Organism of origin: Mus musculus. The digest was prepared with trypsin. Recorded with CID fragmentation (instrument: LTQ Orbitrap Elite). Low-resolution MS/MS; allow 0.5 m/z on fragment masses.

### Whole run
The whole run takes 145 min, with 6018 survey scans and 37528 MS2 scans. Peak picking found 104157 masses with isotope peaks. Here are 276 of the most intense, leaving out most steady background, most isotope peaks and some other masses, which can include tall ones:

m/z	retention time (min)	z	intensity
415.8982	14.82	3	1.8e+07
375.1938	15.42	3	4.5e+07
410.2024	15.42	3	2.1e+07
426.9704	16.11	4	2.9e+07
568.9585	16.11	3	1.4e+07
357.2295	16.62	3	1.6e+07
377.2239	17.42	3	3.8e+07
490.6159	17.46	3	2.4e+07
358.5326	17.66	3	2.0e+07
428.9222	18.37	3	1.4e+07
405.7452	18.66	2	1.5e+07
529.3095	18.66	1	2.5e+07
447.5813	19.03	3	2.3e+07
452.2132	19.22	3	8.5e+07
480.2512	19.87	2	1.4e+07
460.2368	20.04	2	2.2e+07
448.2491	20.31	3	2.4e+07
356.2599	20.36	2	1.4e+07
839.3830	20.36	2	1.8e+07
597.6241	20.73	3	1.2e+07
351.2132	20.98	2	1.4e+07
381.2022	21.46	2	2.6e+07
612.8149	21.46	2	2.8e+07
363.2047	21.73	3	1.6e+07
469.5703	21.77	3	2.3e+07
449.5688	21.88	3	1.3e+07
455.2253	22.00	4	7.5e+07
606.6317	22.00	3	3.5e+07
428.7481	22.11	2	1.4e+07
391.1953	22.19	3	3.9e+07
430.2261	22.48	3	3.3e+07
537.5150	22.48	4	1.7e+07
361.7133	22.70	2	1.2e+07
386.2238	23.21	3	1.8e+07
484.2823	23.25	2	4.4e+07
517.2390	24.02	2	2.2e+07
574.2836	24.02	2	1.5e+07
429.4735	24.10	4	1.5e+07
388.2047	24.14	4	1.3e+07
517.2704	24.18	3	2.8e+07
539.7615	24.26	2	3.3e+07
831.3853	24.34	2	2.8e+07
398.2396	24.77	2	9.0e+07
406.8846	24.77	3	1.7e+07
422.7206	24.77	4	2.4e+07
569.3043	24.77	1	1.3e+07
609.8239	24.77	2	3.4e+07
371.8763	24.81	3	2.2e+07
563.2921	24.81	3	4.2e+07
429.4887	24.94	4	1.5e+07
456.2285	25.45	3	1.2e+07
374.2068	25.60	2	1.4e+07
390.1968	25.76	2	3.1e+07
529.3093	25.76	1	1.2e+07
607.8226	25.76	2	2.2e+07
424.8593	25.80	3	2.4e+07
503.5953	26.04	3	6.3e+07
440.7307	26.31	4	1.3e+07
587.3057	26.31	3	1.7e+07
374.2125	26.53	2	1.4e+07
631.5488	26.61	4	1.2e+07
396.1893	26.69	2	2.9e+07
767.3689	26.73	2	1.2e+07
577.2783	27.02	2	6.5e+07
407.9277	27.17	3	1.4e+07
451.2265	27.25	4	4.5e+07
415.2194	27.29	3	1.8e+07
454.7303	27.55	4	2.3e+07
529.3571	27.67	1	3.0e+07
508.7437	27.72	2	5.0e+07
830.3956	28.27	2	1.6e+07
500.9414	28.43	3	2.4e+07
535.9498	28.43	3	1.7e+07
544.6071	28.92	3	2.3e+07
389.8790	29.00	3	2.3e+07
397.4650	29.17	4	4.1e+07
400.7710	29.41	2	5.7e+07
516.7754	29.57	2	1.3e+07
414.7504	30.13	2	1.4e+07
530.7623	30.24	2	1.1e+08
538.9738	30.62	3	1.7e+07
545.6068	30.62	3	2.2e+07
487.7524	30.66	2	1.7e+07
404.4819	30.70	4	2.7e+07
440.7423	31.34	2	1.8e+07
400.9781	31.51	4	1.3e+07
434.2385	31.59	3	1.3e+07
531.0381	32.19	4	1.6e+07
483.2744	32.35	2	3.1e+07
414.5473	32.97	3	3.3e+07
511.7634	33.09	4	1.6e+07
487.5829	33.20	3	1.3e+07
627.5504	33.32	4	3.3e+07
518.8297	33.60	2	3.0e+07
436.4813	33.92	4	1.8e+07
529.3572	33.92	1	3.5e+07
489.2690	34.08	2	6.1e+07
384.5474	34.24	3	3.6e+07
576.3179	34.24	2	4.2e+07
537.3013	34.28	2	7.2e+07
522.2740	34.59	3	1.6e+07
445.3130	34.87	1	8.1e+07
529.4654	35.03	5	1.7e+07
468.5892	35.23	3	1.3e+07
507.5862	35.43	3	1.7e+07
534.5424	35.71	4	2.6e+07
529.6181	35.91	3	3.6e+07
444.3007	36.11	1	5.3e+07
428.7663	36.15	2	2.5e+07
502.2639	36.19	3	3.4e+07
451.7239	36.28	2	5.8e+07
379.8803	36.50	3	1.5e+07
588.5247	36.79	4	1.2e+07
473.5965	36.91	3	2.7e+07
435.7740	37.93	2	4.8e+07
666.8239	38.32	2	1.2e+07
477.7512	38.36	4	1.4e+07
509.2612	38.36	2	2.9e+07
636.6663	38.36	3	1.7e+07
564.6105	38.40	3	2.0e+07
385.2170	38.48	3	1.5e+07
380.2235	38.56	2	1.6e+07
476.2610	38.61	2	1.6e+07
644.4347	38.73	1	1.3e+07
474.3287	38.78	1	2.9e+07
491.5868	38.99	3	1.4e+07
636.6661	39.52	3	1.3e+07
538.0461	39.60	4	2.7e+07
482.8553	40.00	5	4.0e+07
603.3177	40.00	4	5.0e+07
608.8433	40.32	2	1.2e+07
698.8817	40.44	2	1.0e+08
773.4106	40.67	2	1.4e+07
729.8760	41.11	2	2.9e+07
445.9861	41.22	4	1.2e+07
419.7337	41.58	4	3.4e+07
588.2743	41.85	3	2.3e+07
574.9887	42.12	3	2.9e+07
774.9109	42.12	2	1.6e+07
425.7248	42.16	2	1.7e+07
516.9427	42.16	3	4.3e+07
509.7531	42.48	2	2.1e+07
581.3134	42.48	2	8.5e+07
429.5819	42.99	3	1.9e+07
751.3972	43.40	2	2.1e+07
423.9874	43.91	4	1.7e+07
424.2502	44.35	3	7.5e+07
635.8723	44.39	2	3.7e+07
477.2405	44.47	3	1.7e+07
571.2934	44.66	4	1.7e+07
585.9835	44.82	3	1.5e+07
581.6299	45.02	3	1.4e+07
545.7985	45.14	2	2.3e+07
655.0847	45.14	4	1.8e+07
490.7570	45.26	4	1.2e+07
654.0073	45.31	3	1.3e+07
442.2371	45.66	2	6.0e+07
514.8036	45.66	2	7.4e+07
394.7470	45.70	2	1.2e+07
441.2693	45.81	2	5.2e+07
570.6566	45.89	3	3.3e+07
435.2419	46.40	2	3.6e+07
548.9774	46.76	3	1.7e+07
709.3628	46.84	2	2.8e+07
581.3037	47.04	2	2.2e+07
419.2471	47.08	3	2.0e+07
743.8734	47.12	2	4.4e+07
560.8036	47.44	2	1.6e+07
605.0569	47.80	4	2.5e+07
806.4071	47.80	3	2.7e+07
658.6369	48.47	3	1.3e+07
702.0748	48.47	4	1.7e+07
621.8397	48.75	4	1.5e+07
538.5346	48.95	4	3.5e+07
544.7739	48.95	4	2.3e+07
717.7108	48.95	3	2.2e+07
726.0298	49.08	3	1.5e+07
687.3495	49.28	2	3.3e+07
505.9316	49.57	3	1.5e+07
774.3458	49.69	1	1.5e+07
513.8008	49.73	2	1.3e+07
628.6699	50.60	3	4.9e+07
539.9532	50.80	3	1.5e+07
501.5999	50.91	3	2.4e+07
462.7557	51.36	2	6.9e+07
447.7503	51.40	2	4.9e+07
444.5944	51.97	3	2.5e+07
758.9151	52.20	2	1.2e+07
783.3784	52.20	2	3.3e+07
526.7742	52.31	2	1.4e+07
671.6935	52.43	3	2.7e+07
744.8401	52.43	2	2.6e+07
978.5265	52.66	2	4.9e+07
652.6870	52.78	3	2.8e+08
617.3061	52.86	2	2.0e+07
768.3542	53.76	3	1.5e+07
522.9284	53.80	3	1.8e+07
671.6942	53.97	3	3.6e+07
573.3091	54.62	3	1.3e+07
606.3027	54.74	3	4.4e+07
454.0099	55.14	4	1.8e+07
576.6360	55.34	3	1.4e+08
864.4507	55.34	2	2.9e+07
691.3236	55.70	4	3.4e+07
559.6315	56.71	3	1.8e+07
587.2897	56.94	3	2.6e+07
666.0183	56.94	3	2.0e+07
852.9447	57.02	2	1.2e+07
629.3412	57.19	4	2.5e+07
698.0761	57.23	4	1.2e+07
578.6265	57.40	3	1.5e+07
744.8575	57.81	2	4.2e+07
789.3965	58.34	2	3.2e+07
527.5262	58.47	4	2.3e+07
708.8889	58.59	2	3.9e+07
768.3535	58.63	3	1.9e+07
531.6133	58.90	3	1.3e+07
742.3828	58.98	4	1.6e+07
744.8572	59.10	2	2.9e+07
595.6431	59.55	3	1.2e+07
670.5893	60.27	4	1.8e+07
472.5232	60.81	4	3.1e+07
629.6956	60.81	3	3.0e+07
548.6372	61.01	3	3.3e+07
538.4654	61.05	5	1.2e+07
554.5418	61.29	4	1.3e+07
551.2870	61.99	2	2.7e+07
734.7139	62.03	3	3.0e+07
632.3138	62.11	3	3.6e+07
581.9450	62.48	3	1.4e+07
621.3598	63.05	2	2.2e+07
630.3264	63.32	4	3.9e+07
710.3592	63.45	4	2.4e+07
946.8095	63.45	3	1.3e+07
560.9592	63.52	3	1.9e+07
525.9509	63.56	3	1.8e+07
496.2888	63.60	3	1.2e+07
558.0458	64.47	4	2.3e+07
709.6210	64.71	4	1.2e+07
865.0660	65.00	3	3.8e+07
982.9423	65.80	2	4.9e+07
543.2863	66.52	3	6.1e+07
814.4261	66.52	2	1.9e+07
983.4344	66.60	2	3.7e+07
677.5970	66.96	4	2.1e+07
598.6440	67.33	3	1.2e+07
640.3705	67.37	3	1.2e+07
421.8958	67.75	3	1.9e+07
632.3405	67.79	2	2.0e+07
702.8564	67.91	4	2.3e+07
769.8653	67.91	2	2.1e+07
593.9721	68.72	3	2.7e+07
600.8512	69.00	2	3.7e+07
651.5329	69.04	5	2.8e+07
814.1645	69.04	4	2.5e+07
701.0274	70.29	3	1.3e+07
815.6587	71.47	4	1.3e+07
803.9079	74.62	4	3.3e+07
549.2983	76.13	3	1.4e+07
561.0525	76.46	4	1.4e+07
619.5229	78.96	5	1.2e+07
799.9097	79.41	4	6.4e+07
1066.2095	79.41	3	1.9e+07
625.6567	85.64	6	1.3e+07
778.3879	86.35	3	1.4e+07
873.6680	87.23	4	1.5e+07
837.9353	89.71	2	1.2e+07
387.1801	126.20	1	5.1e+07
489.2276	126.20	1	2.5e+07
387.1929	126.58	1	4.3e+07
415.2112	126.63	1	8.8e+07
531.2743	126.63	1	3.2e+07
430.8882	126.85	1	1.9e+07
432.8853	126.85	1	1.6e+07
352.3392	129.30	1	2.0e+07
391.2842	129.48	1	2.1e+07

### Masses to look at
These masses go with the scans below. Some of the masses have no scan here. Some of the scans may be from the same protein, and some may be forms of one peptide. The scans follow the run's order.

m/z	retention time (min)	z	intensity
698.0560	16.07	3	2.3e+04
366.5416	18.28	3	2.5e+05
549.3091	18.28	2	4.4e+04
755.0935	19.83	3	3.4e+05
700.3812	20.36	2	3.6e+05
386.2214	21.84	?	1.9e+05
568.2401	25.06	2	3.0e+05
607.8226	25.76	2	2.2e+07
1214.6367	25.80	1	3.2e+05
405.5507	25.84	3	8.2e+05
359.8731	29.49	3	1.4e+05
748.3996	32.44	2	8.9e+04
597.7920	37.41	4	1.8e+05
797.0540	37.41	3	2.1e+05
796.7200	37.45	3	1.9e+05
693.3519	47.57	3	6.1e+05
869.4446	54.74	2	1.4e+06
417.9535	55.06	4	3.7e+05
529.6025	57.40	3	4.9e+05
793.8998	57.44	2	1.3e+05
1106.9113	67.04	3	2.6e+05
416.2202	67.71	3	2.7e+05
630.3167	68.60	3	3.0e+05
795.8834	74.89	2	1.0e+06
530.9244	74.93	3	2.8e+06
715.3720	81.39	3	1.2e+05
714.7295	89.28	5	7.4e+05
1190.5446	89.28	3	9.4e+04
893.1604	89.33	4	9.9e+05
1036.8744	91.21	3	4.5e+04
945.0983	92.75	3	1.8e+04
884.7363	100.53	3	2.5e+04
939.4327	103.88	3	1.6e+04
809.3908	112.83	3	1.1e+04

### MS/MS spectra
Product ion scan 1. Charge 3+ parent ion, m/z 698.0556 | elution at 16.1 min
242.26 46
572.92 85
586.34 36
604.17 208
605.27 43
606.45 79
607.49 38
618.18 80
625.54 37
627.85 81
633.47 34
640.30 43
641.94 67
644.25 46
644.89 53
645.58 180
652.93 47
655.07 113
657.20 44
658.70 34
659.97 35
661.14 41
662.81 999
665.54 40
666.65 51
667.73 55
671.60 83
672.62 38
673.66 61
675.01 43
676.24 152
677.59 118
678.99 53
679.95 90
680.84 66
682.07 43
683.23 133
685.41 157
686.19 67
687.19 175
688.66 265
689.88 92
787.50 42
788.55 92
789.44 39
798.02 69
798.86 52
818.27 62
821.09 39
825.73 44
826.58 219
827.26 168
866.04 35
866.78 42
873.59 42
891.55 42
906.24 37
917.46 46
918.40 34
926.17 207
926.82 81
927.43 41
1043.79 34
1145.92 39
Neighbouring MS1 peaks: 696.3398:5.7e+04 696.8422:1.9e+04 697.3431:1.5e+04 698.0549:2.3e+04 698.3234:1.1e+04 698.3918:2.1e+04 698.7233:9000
Proposed peptides: {"IQAKPK(+57.02)PKPNQNLSEASGK": 0.20, "IQAK(+57.02)PKPKPNQNLSEASGK": 0.10}
Source protein: Synaptopodin (Synpo, Q8CC35), if the peptide is right
Ions assigned, taking the likeliest candidate: 242.26 b2 | 572.92 y11(2+) | 627.85 y12-H2O(2+) | 685.41 y13(2+) | 826.58 y15(2+) | 866.04 b15(2+) | 926.17 y17(2+)

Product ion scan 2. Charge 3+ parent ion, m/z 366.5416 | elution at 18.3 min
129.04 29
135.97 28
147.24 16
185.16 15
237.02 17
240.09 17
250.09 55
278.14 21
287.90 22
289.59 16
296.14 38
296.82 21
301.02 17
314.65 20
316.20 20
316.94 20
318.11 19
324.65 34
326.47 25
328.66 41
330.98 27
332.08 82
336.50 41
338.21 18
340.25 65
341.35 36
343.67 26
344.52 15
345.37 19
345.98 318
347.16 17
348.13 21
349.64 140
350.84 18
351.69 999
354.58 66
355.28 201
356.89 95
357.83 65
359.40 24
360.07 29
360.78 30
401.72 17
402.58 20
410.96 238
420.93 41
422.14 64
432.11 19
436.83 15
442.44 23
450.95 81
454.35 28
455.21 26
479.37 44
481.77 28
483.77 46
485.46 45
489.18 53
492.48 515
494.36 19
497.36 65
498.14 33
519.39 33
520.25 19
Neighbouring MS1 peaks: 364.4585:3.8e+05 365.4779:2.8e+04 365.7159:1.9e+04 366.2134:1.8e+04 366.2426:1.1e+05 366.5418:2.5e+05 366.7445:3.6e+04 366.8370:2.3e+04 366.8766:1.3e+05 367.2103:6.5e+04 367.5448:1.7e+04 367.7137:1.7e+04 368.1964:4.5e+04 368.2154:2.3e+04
Proposed peptides: {"NYKNVFK(+57.02)K": 0.90}
Source protein: Calsequestrin-1 (Casq1, O09165)
Ions assigned: 278.14 b2 | 332.08 y2 | 410.96 y6(2+) | 479.37 y3 | 492.48 y7(2+)

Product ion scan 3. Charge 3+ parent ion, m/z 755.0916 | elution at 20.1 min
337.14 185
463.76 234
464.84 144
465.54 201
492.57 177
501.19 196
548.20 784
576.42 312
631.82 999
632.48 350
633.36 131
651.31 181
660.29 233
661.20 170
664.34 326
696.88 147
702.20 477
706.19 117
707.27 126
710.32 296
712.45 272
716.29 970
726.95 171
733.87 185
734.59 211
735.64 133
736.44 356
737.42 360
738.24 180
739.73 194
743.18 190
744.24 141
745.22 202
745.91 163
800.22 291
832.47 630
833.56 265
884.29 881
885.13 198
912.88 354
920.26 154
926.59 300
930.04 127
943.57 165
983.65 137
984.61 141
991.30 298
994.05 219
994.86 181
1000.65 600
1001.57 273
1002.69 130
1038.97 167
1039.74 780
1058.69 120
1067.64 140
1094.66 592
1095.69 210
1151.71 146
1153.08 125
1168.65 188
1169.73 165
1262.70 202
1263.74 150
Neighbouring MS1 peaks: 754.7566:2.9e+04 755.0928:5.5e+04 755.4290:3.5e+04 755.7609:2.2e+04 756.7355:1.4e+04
Proposed peptides: {"K(+58.01)PAAAPAPAPAPAPAPAKPKEEK": 0.35}
Source protein: Myosin light chain 1/3, skeletal muscle isoform (Myl1, P05977), if the peptide is right
Ions assigned: 337.14 b3-H2O | 463.76 y8(2+) | 548.20 y10(2+) | 576.42 b6-H2O or b13-H2O(2+) | 631.82 y12(2+) | 716.29 y14(2+) | 800.22 y16(2+) | 884.29 y18(2+) | 926.59 y8 | 930.04 b20(2+) | 1038.97 y22(2+) | 1094.66 y10 | 1095.69 y10 iso1 | 1151.71 b13-H2O | 1262.70 y12 | 1263.74 y12 iso1

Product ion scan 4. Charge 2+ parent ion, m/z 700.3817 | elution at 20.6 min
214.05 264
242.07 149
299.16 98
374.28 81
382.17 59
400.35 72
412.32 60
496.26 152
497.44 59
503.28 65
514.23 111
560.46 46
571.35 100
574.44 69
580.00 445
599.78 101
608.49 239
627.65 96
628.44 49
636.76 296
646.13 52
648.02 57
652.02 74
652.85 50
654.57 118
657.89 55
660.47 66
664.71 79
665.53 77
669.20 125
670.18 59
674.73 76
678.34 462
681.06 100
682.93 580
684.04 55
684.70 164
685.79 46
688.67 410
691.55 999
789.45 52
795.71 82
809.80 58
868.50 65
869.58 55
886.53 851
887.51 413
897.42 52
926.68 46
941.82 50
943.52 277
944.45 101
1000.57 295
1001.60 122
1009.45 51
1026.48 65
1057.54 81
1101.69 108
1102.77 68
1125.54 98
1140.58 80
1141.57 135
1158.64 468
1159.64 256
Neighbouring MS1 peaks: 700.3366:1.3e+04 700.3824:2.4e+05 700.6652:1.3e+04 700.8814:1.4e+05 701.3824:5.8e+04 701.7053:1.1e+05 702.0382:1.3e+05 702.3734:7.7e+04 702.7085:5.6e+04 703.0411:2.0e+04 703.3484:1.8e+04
Proposed peptides: {"(+57.02)-ALGTNPTNAEVKK": 0.55}
Source protein: Myosin light chain 1/3, skeletal muscle isoform (Myl1, P05977), if the peptide is right
Ions assigned: 214.05 a2 | 242.07 b2 | 299.16 b3 | 374.28 y3 | 382.17 b4-H2O | 400.35 b4 | 496.26 b5-H2O | 503.28 y4 | 514.23 b5 | 574.44 y5 | 580.00 y11(2+) | 627.65 b12(2+) or y12-H2O(2+) | 636.76 y12(2+) | 688.67 y6 | 691.55 precursor-H2O(2+) | 789.45 y7 | 868.50 y8-H2O | 886.53 y8 | 887.51 y8 iso1 | 897.42 b9 | 1000.57 y9 | 1001.60 y9 iso1 | 1009.45 b10-NH3 | 1026.48 b10 | 1101.69 y10 | 1102.77 y10 iso1 | 1125.54 b11 | 1140.58 y11-H2O | 1141.57 y11-NH3 | 1158.64 y11 | 1159.64 y11 iso1

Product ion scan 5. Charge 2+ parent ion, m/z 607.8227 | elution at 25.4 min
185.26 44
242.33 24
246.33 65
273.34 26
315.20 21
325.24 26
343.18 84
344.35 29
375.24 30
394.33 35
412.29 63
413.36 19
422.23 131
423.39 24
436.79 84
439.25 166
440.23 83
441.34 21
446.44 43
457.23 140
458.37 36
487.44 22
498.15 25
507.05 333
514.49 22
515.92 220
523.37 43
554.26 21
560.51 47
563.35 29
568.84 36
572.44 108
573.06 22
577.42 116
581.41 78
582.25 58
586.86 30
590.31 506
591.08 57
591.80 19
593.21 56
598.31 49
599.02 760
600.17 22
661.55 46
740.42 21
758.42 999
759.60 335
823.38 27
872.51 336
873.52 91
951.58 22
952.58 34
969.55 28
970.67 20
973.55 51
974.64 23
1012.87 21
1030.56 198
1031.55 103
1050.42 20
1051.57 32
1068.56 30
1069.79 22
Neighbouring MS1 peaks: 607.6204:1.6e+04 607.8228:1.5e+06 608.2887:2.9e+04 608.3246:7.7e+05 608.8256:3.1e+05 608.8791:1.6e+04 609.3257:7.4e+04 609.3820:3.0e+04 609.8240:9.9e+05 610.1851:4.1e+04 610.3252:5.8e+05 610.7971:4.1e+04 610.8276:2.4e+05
Proposed peptides: {"ALGTNPTNAEVK": 0.99}
Source protein: Myosin light chain 1/3, skeletal muscle isoform (Myl1, P05977)
Ions assigned: 185.26 b2 | 242.33 b3 | 246.33 y2 | 315.20 a4 | 325.24 b4-H2O | 343.18 b4 | 375.24 y3 | 436.79 y8(2+) | 439.25 b5-H2O | 446.44 y4 | 457.23 b5 | 458.37 b5 iso1 | 515.92 y10(2+) | 554.26 b6 | 572.44 y11(2+) | 599.02 precursor-H2O(2+) | 740.42 y7-H2O | 758.42 y7 | 759.60 y7 iso1 | 823.38 b9-NH3 | 872.51 y8 | 873.52 y8 iso1 | 951.58 b10-H2O | 969.55 b10 | 970.67 b10 iso1 | 973.55 y9 | 974.64 y9 iso1 | 1030.56 y10 | 1031.55 y10 iso1 | 1051.57 b11-NH3 | 1068.56 b11

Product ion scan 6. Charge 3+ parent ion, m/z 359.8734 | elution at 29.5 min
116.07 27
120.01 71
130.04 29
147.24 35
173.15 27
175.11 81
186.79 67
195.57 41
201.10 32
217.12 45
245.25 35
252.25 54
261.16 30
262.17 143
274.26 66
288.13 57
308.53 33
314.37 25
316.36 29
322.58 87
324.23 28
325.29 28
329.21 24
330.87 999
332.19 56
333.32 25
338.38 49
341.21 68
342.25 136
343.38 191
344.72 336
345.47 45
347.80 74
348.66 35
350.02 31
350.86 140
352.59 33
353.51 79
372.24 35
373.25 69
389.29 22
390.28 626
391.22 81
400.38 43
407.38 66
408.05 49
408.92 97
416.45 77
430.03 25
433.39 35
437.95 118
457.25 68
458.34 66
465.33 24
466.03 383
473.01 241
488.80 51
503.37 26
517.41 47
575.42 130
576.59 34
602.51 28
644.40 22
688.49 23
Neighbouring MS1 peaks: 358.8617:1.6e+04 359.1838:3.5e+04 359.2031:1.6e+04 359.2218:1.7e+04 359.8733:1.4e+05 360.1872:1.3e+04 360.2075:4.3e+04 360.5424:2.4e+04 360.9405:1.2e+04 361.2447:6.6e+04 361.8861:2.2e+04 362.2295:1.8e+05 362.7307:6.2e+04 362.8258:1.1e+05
Proposed peptides: {"FGKELIQSR": 0.90}
Ions assigned: 175.11 y1 | 262.17 y2 | 344.72 b6(2+) | 390.28 y3 | 391.22 y3 iso1 | 408.92 b7(2+) | 466.03 y8(2+) | 503.37 y4 | 575.42 b5 | 576.59 b5 iso1 | 688.49 b6

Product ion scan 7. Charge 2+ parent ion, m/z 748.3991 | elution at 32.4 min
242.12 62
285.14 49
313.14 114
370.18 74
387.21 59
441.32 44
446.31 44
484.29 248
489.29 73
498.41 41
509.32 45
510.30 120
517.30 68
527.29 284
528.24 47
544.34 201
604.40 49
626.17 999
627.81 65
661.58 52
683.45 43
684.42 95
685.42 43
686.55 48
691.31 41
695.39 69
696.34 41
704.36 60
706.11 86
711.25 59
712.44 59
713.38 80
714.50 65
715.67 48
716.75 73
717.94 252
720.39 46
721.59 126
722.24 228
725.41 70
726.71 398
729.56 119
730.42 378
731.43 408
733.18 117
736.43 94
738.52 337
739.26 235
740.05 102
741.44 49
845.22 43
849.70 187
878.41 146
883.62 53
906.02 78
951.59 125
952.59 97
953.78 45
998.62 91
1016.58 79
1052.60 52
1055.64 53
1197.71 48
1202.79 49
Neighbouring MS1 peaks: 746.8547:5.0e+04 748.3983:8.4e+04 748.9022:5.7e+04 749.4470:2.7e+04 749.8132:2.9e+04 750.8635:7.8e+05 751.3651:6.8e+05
Proposed peptides: {"KIAK(+57.02)DEGANAFFK": 0.55}
Source protein: ADP/ATP translocase 1 (Slc25a4, P48962), if the peptide is right
Ions assigned: 242.12 b2 | 285.14 a3 | 313.14 b3 | 441.32 y3 | 498.41 b4 | 626.17 y5 | 627.81 y11(2+) | 684.42 y12(2+) | 725.41 b6-NH3 | 739.26 precursor-H2O(2+) | 998.62 y9 | 1055.64 b10

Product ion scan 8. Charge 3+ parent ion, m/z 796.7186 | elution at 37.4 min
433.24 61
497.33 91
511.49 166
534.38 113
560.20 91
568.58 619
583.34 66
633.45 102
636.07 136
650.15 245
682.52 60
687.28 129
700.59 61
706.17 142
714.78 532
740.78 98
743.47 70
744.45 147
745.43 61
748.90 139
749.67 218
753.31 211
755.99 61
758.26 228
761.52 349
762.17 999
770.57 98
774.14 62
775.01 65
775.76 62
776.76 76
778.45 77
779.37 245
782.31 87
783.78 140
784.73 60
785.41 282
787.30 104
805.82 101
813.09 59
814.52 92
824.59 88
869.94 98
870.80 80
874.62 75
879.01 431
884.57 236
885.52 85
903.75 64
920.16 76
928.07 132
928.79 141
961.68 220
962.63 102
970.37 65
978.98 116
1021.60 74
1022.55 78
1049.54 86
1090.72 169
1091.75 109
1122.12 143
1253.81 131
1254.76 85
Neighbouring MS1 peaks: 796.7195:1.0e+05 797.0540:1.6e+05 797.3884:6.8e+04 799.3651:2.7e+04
Proposed peptides: {"RAPEEVSDHNYESIQVTSAQK": 0.99}
Source protein: Delta(3,5)-Delta(2,4)-dienoyl-CoA isomerase, mitochondrial (Ech1, O35459)
Ions assigned: 433.24 y4 | 511.49 b9(2+) | 534.38 y5 | 568.58 b10(2+) | 583.34 b5 | 633.45 y6 | 650.15 b11(2+) | 682.52 b6 | 714.78 b12(2+) | 743.47 y7-H2O | 748.90 b13-H2O(2+) | 753.31 y13(2+) | 758.26 b13(2+) | 761.52 y7 | 814.52 b14(2+) | 874.62 y8 | 884.57 b8 | 885.52 b8 iso1 | 903.75 y16(2+) | 928.07 b16(2+) | 961.68 y9 | 962.63 y9 iso1 | 1021.60 b9 | 1090.72 y10 | 1091.75 y10 iso1 | 1253.81 y11 | 1254.76 y11 iso1

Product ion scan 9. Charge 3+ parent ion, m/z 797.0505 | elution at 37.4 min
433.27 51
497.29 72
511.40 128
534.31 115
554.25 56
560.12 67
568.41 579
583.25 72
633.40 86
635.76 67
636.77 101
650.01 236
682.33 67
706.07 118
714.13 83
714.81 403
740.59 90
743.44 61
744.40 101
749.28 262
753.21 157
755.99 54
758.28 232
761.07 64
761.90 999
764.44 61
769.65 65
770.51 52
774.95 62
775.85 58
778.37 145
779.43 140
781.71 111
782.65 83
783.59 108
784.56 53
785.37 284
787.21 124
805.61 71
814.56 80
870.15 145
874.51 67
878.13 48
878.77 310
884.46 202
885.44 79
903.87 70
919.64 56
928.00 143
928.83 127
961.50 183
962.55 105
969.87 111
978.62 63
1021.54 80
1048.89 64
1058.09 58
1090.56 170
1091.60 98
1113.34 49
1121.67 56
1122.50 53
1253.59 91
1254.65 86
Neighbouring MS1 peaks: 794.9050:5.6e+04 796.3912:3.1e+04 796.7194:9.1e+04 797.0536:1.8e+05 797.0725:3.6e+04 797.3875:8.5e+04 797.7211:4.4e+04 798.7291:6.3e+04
Compared with scan 8, the neutral mass is about 1.00 Da heavier. The peaks in common include scan 8's y4, y5, y6, y8, y9, y10, y11 and y16(2+).
Proposed peptides: {"RAPEEVSDHN(+0.98)YESIQVTSAQK": 0.85, "RAPEEVSDHNYESIQVTSAQK via the M+1 peak": 0.10}
Source protein: Delta(3,5)-Delta(2,4)-dienoyl-CoA isomerase, mitochondrial (Ech1, O35459)
Ions assigned, taking the likeliest candidate: 433.27 y4 | 511.40 b9(2+) | 534.31 y5 | 568.41 b10(2+) | 583.25 b5 | 633.40 y6 | 682.33 b6 | 714.81 b12(2+) | 743.44 y7-H2O | 744.40 y7-NH3 or y13-H2O(2+) | 758.28 b13(2+) | 870.15 b15-H2O(2+) | 874.51 y8 | 878.77 b15(2+) | 884.46 b8 | 885.44 b8 iso1 | 903.87 y16(2+) | 961.50 y9 | 962.55 y9 iso1 | 1021.54 b9 | 1058.09 b19(2+) | 1090.56 y10 | 1091.60 y10 iso1 | 1253.59 y11 | 1254.65 y11 iso1

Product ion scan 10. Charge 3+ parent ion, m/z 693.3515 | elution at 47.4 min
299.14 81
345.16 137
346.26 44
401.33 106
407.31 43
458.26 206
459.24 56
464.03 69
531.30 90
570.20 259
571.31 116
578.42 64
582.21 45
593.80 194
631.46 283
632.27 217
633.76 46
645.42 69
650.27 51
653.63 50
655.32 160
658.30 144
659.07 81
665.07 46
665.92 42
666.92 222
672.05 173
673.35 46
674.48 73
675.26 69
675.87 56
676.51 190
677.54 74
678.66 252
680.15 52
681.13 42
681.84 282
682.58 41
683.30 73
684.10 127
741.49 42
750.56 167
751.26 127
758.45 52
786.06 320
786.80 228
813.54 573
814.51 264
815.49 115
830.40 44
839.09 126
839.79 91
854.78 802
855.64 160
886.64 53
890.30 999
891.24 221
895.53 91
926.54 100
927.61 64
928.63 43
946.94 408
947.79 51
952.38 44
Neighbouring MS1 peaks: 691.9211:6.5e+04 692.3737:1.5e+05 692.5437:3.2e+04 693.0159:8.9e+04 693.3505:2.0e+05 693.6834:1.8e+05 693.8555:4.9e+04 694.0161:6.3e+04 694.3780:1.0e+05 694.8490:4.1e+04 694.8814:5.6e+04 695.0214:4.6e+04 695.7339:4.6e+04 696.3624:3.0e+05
Proposed peptides: not identified

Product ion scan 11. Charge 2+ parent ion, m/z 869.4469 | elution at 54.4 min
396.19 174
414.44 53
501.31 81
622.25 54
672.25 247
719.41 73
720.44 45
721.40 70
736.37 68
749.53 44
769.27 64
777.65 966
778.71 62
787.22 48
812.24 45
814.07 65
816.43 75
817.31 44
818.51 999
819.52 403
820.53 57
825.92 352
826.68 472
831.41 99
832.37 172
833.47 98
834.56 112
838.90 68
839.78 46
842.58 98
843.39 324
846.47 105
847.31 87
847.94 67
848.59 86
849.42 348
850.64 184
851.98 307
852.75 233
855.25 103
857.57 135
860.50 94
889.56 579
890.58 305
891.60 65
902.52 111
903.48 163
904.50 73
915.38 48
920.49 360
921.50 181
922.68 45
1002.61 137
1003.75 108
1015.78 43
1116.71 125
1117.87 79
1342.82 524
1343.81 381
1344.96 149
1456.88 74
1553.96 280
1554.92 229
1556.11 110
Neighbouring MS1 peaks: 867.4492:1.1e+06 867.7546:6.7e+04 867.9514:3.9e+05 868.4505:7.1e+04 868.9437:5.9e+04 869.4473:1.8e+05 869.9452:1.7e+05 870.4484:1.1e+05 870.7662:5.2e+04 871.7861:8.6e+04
Proposed peptides: {"SPPNPENIAPGYSGPLK": 0.99}
Source protein: Myozenin-2 (Myoz2, Q9JJW5)
Ions assigned: 396.19 b4 | 414.44 y4 | 501.31 y5 | 622.25 b6 | 672.25 y13(2+) | 719.41 b7-NH3 | 721.40 y7 | 736.37 b7 | 777.65 y15(2+) | 818.51 y8 | 819.52 y8 iso1 | 825.92 y16(2+) | 831.41 b8-H2O | 832.37 b8-NH3 | 833.47 b8-NH3 iso1 | 849.42 b8 | 860.50 precursor-H2O(2+) | 889.56 y9 | 890.58 y9 iso1 | 902.52 b9-H2O | 903.48 b9-NH3 | 904.50 b9-NH3 iso1 | 920.49 b9 | 921.50 b9 iso1 | 1002.61 y10 | 1003.75 y10 iso1 | 1116.71 y11 | 1117.87 y11 iso1 | 1342.82 y13 | 1343.81 y13 iso1 | 1456.88 y14 | 1553.96 y15 | 1554.92 y15 iso1

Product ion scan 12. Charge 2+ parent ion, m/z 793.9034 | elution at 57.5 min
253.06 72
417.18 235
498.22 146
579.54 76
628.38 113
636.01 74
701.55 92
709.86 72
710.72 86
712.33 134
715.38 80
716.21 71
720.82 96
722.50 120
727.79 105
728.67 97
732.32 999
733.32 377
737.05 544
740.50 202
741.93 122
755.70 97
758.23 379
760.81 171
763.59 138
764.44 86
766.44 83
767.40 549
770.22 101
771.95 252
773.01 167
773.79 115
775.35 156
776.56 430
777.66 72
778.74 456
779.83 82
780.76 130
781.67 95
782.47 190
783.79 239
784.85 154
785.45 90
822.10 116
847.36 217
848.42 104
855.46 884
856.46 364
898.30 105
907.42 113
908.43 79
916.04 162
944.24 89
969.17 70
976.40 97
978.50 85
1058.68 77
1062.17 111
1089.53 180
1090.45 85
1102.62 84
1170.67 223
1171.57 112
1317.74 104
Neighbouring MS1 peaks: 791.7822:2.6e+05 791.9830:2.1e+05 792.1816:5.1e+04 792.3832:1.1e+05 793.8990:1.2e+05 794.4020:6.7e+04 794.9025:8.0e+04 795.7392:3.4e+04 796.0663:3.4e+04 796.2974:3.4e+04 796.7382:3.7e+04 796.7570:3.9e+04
Proposed peptides: {"LRVELEDWEGNAR": 0.99}
Source protein: Angiopoietin-related protein 7 (Angptl7, Q8R1Q3)
Ions assigned: 253.06 b2-NH3 | 417.18 y4 | 498.22 b4 | 715.38 y6-NH3 | 722.50 b6-H2O | 732.32 y6 | 733.32 y6 iso1 | 740.50 b6 | 847.36 y7 | 848.42 y7 iso1 | 855.46 b7 | 856.46 b7 iso1 | 976.40 y8 | 1089.53 y9 | 1090.45 y9 iso1 | 1170.67 b9 | 1171.57 b9 iso1 | 1317.74 y11

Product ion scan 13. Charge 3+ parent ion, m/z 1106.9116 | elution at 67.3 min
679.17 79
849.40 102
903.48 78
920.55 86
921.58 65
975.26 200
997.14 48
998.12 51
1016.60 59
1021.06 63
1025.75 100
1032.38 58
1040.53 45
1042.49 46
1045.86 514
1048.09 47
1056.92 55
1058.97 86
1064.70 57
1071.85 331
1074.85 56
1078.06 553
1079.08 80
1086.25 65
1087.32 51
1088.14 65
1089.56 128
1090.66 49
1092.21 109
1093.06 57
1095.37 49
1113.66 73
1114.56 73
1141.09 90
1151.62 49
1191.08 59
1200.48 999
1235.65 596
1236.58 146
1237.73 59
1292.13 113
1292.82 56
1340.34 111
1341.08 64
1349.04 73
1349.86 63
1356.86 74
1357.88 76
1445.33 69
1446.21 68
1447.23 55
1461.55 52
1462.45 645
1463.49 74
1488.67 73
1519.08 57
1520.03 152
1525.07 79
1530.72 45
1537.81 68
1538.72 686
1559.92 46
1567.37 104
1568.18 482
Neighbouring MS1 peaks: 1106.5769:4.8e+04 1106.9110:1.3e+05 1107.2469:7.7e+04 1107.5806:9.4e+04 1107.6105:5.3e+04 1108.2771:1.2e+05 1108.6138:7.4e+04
Relative to scan 11, this peptide measures about 1580.83 Da heavier. Shared peaks include that scan's b8 and b9. Moved by the same mass, divided by the ion's charge: that scan's y13(2+) to 1462.45 (y27(2+) here), y15(2+) to 1568.18 (y29(2+) here).
Proposed peptides: {"SPPNPENIAPGYSGPLKEIPPERFN(+0.98)TTAVPK": 0.80}
Source protein: Myozenin-2 (Myoz2, Q9JJW5), if the peptide is right
Ions assigned: 849.40 b8 | 903.48 b9-NH3 | 920.55 b9 | 921.58 b9 iso1 | 975.26 y27(3+) | 998.12 y18(2+) | 1016.60 y9-H2O | 1045.86 y29(3+) | 1078.06 y30(3+) | 1151.62 y21(2+) | 1200.48 y22(2+) | 1235.65 y23(2+) | 1292.13 y24(2+) | 1340.34 y25-H2O(2+) | 1357.88 y12 | 1462.45 y27(2+) | 1538.72 b29(2+) | 1568.18 y29(2+)

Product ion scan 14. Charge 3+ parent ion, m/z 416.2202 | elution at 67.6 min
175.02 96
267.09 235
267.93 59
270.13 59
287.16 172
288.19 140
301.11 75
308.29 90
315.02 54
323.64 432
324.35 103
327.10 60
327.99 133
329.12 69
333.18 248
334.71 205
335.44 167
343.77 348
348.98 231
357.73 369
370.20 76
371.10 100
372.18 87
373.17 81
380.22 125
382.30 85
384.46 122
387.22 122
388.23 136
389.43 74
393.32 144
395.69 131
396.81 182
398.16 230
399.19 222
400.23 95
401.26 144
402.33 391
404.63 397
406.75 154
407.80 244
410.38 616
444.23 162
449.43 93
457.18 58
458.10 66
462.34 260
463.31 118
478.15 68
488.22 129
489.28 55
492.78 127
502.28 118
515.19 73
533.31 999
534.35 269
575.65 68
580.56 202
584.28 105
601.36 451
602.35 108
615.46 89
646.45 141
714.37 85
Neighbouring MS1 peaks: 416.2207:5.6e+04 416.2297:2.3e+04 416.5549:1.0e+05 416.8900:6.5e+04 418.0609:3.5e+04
Proposed peptides: {"GGNKMIIEE(+57.02)AK": 0.35, "GGNKMIIEEAK(+57.02)": 0.25, "GGNKMIIE(+57.02)EAK": 0.10}
Source protein: T-complex protein 1 subunit epsilon (Cct5, P80316), if the peptide is right
Ions assigned, taking the likeliest candidate: 301.11 b6(2+) | 323.64 y5(2+) | 357.73 b7(2+) | 380.22 y6(2+) | 410.38 precursor-H2O(3+) | 488.22 b5 | 489.28 b5 iso1 | 533.31 y4 | 534.35 y4 iso1 | 601.36 b6 | 602.35 b6 iso1 | 646.45 y5 | 714.37 b7

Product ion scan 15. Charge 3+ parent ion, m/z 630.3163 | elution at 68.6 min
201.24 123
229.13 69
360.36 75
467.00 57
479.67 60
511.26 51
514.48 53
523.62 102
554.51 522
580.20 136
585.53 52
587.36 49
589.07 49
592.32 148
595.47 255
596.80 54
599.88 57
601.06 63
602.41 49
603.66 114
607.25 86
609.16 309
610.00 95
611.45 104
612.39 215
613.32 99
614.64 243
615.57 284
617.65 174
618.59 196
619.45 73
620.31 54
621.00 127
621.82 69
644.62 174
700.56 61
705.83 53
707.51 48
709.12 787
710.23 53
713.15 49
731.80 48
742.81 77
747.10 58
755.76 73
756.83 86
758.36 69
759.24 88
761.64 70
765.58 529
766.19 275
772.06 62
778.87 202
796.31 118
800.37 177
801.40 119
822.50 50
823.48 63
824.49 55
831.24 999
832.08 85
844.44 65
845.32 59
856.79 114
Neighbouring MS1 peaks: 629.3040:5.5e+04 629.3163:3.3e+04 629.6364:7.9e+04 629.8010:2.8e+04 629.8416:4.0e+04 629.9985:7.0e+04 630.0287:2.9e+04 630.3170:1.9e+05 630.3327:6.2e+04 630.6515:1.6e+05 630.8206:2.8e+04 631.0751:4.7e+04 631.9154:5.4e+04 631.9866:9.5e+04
Proposed peptides: {"DIMIEELSHFSNR(+14.02)GAR": 0.75, "DIMIEELSHFSNRGAR(+14.02)": 0.05}
Source protein: Myozenin-2 (Myoz2, Q9JJW5), if the peptide is right
Ions assigned, taking the likeliest candidate: 201.24 a2 | 523.62 y9(2+) | 554.51 y14(3+) | 580.20 y10(2+) | 587.36 y5 | 592.32 y15(3+) | 602.41 b5 | 644.62 y11(2+) | 709.12 y12(2+) or b12(2+) | 765.58 y13(2+) | 831.24 y14(2+) | 844.44 b7

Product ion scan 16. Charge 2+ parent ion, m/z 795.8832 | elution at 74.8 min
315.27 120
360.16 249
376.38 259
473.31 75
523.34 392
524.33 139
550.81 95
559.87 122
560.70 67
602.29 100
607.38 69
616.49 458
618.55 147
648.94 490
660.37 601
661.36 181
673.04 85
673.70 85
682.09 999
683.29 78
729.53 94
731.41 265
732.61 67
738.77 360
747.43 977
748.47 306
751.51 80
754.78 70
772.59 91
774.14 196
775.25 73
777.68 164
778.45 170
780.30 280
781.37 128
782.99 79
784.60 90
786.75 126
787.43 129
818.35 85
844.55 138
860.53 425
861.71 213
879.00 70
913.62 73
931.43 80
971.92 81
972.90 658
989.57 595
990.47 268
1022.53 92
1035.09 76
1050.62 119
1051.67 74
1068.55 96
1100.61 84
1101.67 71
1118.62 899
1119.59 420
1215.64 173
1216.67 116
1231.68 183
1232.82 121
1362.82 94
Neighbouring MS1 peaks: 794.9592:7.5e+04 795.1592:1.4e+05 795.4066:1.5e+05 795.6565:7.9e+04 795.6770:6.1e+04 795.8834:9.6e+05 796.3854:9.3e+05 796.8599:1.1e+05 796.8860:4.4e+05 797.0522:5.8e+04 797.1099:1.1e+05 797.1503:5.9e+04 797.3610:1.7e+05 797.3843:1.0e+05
Proposed peptides: {"DIMIEELSHFSNR": 0.99}
Source protein: Myozenin-2 (Myoz2, Q9JJW5)
Ions assigned: 360.16 b3 | 376.38 y3 | 473.31 b4 | 523.34 y4 | 524.33 y4 iso1 | 559.87 y9(2+) | 602.29 b5 | 607.38 y10-H2O(2+) | 616.49 y10(2+) | 660.37 y5 | 661.36 y5 iso1 | 673.04 y11-H2O(2+) | 682.09 y11(2+) | 731.41 b6 | 738.77 y12(2+) | 747.43 y6 | 748.47 y6 iso1 | 844.55 b7 | 860.53 y7 | 861.71 y7 iso1 | 913.62 b8-H2O | 931.43 b8 | 989.57 y8 | 990.47 y8 iso1 | 1050.62 b9-H2O | 1051.67 b9-H2O iso1 | 1068.55 b9 | 1100.61 y9-H2O | 1101.67 y9-H2O iso1 | 1118.62 y9 | 1119.59 y9 iso1 | 1215.64 b10 | 1216.67 b10 iso1 | 1231.68 y10 | 1232.82 y10 iso1 | 1362.82 y11

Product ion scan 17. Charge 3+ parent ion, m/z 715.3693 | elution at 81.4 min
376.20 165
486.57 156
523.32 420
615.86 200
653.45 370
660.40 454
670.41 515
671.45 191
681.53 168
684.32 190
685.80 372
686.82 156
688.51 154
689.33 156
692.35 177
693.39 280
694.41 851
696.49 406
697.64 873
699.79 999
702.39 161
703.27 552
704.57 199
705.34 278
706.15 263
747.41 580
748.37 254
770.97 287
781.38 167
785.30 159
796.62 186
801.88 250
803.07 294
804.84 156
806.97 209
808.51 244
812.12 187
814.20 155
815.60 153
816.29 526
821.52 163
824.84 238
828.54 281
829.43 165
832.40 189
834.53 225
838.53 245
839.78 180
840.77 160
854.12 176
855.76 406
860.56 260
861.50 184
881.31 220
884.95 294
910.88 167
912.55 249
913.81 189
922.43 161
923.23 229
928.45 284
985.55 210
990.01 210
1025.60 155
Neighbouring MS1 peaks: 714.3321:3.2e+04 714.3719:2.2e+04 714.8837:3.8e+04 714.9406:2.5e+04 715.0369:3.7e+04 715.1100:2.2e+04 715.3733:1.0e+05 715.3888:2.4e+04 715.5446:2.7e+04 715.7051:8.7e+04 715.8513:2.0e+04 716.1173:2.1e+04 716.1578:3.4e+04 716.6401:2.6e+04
Proposed peptides: {"VSIPRDIMIEELSHFSNR via the M+1 peak": 0.85}
Source protein: Myozenin-2 (Myoz2, Q9JJW5)
Ions assigned: 376.20 y3 | 523.32 y4 | 653.45 y16(3+) | 660.40 y5 | 747.41 y6 | 748.37 y6 iso1 | 860.56 y7 | 861.50 y7 iso1 | 912.55 b8 | 922.43 y15(2+) | 1025.60 b9

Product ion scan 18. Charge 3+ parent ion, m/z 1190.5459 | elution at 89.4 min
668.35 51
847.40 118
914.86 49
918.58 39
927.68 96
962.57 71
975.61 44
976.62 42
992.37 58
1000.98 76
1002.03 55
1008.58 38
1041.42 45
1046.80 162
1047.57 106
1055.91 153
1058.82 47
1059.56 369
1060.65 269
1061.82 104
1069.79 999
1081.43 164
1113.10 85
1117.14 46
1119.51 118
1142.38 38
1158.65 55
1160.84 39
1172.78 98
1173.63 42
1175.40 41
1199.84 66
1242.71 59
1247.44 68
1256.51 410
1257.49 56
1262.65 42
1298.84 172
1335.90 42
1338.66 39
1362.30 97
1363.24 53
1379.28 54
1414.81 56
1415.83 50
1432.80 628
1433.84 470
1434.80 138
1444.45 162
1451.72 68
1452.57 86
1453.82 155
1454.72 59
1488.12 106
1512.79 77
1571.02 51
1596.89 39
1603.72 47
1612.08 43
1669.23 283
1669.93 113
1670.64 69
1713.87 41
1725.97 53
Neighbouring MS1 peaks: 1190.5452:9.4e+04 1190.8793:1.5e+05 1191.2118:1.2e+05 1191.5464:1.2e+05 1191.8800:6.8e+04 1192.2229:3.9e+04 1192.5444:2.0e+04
Proposed peptides: {"SKDSEHYKAYEDAAEEFHPYIPFFATFDSK": 0.90}
Source protein: Calsequestrin-1 (Casq1, O09165)
Ions assigned: 668.35 y6 | 847.40 b7 | 927.68 b16(2+) | 962.57 y8 | 975.61 b8 | 1000.98 b17(2+) | 1046.80 b9 | 1059.56 y9 | 1060.65 y9 iso1 | 1069.79 b18(2+) | 1113.10 b28(3+) or y28-H2O(3+) | 1172.78 y10 | 1173.63 y10 iso1 | 1199.84 b20(2+) | 1256.51 b21(2+) | 1262.65 y21(2+) | 1335.90 y11 | 1338.66 b11 | 1362.30 y23(2+) | 1414.81 y12-H2O | 1432.80 y12 | 1433.84 y12 iso1 | 1451.72 b24(2+) | 1453.82 b12 | 1454.72 b12 iso1 | 1669.23 b28(2+) or y28-H2O(2+)

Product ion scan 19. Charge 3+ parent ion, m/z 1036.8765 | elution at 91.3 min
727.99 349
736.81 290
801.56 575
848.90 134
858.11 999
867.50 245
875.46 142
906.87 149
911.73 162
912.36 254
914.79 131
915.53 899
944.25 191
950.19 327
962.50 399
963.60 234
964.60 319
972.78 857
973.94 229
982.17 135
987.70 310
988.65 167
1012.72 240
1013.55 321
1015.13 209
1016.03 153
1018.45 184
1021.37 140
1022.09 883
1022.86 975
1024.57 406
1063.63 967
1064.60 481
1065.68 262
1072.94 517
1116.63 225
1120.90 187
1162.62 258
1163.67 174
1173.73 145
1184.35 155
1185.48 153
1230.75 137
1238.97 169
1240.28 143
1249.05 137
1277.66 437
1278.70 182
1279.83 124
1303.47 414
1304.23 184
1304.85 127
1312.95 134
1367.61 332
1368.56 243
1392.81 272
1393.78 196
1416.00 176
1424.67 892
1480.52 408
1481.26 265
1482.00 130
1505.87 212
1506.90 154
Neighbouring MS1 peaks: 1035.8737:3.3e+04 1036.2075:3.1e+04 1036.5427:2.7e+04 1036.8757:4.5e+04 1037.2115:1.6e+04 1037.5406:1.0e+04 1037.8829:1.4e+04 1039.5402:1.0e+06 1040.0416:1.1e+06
Proposed peptides: unidentified

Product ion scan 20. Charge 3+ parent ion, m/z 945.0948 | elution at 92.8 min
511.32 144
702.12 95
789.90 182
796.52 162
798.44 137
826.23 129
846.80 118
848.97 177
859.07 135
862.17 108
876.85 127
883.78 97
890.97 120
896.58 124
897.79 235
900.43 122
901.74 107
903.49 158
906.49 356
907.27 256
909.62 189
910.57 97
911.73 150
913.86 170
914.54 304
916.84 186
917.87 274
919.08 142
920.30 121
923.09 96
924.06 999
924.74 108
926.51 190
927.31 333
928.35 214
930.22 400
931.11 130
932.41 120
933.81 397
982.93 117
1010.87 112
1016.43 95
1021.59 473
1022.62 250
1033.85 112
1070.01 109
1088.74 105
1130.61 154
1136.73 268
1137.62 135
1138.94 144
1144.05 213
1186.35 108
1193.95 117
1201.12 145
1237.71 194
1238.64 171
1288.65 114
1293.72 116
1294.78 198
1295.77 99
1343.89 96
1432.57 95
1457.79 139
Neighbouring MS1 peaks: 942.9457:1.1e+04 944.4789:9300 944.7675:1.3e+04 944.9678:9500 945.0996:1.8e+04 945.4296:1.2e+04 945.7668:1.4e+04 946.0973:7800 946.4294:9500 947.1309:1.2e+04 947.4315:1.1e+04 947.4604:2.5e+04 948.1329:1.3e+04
Proposed peptides: {"LDWSHNFTNM(+15.99)LGYTDPQFTELMR via the M+1 peak": 0.80}
Source protein: Citrate synthase, mitochondrial (Cs, Q9CZU6), if the peptide is right
Ions assigned: 511.32 y8(2+) | 796.52 y6 | 798.44 b13(2+) | 848.97 b14(2+) | 900.43 b7 | 906.49 b15(2+) | 916.84 y15(2+) | 1021.59 y8 | 1022.62 y8 iso1 | 1136.73 y9 | 1137.62 y9 iso1 | 1237.71 y10 | 1238.64 y10 iso1 | 1457.79 y12

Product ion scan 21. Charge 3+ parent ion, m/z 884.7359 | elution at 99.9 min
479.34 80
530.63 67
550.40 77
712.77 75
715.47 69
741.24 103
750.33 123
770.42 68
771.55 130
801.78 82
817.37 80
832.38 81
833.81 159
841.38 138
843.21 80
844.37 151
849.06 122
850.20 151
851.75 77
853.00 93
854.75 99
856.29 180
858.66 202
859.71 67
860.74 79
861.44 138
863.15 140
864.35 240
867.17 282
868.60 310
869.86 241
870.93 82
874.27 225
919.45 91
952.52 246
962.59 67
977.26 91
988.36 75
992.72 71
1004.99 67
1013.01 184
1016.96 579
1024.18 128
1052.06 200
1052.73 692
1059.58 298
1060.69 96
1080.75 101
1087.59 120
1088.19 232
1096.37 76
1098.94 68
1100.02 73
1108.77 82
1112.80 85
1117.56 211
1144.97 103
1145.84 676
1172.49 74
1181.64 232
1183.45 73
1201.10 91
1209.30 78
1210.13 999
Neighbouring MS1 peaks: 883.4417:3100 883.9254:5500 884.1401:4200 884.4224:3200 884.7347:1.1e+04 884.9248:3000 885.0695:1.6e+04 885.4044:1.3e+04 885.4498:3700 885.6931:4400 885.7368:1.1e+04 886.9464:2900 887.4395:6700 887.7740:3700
Proposed peptides: {"AYEDAAEEFH(+57.02)PYIPFFATFDSK": 0.35, "AYEDAAEE(+57.02)FHPYIPFFATFDSK": 0.25, "AYEDAAE(+57.02)EFHPYIPFFATFDSK": 0.10}
Source protein: Calsequestrin-1 (Casq1, O09165), if the peptide is right
Ions assigned, taking the likeliest candidate: 550.40 b5 | 741.24 b12(2+) | 750.33 b7 | 861.44 y21(3+) or b8-H2O | 919.45 b15(2+) | 962.59 y8 | 1016.96 y16(2+) | 1052.06 y17(2+) | 1059.58 y9 | 1060.69 y9 iso1 | 1087.59 y18(2+) | 1144.97 y19(2+) | 1172.49 y10

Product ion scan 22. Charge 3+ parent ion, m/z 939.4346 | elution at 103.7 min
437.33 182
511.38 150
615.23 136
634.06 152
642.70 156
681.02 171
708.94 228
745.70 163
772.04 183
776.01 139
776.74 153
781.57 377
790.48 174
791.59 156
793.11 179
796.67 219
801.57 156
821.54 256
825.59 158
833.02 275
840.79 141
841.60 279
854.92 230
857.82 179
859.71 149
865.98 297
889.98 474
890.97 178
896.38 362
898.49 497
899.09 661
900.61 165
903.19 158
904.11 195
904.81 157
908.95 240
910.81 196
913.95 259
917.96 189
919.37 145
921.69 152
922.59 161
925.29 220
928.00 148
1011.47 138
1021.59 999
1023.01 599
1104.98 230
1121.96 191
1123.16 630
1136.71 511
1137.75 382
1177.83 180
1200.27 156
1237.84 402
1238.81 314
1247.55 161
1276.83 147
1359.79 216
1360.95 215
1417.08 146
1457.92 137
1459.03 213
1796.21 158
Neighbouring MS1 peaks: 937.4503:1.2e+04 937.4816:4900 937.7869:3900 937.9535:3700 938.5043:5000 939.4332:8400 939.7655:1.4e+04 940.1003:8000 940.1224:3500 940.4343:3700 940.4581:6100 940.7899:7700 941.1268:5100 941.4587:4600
Proposed peptides: {"LDWSHNFTNMLGYTDPQFTELMR": 0.90}
Source protein: Citrate synthase, mitochondrial (Cs, Q9CZU6)
Ions assigned: 511.38 y8(2+) | 708.94 b12(2+) | 781.57 b13-H2O(2+) | 790.48 b13(2+) | 796.67 y6 | 801.57 y20(3+) | 898.49 b15(2+) | 900.61 b7 | 1021.59 y8 | 1136.71 y9 | 1137.75 y9 iso1 | 1237.84 y10 | 1238.81 y10 iso1 | 1359.79 b11 | 1360.95 b11 iso1 | 1457.92 y12

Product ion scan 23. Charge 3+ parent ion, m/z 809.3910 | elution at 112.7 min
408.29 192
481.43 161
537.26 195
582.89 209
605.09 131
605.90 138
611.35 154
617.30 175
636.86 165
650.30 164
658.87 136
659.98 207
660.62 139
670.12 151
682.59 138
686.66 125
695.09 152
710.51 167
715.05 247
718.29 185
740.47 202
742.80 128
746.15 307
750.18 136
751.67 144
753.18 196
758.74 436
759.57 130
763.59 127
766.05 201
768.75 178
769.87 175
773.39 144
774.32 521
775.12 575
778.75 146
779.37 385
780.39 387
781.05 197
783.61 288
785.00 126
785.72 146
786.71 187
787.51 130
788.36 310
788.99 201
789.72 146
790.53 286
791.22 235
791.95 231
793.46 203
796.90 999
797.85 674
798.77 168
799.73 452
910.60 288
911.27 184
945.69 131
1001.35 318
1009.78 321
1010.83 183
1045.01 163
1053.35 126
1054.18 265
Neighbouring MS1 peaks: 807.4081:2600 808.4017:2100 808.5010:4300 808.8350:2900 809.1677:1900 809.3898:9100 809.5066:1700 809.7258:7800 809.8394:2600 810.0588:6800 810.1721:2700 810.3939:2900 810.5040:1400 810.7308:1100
Proposed peptides: {"KQESDWVSVVMQVMELESSSK": 0.90}
Source protein: Angiopoietin-related protein 7 (Angptl7, Q8R1Q3)
Ions assigned: 408.29 y4 | 537.26 y5 | 650.30 y6 | 758.74 b13(2+) | 774.32 b6 | 779.37 y7 | 910.60 y8 | 945.69 b16(2+) | 1009.78 y9 or b17(2+)

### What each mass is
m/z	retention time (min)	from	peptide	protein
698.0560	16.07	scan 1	IQAKPK(+57.02)PKPNQNLSEASGK (only a guess)	Synpo, if the peptide is right
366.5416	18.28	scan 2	NYKNVFK(+57.02)K	Casq1
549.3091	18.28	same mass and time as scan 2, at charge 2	NYKNVFK(+57.02)K	Casq1
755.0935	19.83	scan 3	K(+58.01)PAAAPAPAPAPAPAPAKPKEEK (only a guess)	Myl1, if the peptide is right
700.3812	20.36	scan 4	(+57.02)-ALGTNPTNAEVKK (uncertain)	Myl1, if the peptide is right
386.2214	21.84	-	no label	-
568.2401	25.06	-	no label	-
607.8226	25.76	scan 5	ALGTNPTNAEVK	Myl1
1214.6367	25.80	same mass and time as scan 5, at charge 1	ALGTNPTNAEVK	Myl1
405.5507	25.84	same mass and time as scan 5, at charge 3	ALGTNPTNAEVK	Myl1
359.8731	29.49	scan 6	FGKELIQSR	-
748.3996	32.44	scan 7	KIAK(+57.02)DEGANAFFK (uncertain)	Slc25a4, if the peptide is right
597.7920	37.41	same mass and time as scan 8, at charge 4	RAPEEVSDHNYESIQVTSAQK	Ech1
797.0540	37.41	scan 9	RAPEEVSDHN(+0.98)YESIQVTSAQK (modification uncertain)	Ech1
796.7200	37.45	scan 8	RAPEEVSDHNYESIQVTSAQK	Ech1
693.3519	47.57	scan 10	no label	-
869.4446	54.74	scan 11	SPPNPENIAPGYSGPLK	Myoz2
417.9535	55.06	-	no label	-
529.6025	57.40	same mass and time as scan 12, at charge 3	LRVELEDWEGNAR	Angptl7
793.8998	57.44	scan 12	LRVELEDWEGNAR	Angptl7
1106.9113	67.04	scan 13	SPPNPENIAPGYSGPLKEIPPERFN(+0.98)TTAVPK (uncertain)	Myoz2, if the peptide is right
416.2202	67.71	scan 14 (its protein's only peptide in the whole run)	GGNKMIIEE(+57.02)AK (only a guess)	Cct5, if the peptide is right (rests on one peptide)
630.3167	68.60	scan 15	DIMIEELSHFSNR(+14.02)GAR (uncertain)	Myoz2, if the peptide is right
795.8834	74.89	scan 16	DIMIEELSHFSNR	Myoz2
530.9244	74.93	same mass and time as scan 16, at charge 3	DIMIEELSHFSNR	Myoz2
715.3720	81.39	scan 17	VSIPRDIMIEELSHFSNR via the M+1 peak	Myoz2
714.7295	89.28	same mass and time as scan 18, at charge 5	SKDSEHYKAYEDAAEEFHPYIPFFATFDSK	Casq1
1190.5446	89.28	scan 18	SKDSEHYKAYEDAAEEFHPYIPFFATFDSK	Casq1
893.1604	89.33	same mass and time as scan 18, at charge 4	SKDSEHYKAYEDAAEEFHPYIPFFATFDSK	Casq1
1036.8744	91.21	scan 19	no label	-
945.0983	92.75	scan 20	LDWSHNFTNM(+15.99)LGYTDPQFTELMR via the M+1 peak (uncertain)	Cs, if the peptide is right
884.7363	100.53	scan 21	AYEDAAEEFH(+57.02)PYIPFFATFDSK (only a guess)	Casq1, if the peptide is right
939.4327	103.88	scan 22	LDWSHNFTNMLGYTDPQFTELMR	Cs
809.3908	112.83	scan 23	KQESDWVSVVMQVMELESSSK	Angptl7

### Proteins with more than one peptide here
- Scans 2 and 18: 2 peptides of Calsequestrin-1 (Casq1, O09165). These scans cover residues 56-63 and 188-217 of its 405 residues. Scan 21 may belong here too.
- Scans 11, 16 and 17: 3 peptides of Myozenin-2 (Myoz2, Q9JJW5). These scans cover residues 36-53 and 116-132 of its 264 residues. Scans 13 and 15 may belong here too.
- Scans 12 and 23: 2 peptides of Angiopoietin-related protein 7 (Angptl7, Q8R1Q3). These scans cover residues 60-80 and 210-222 of its 337 residues.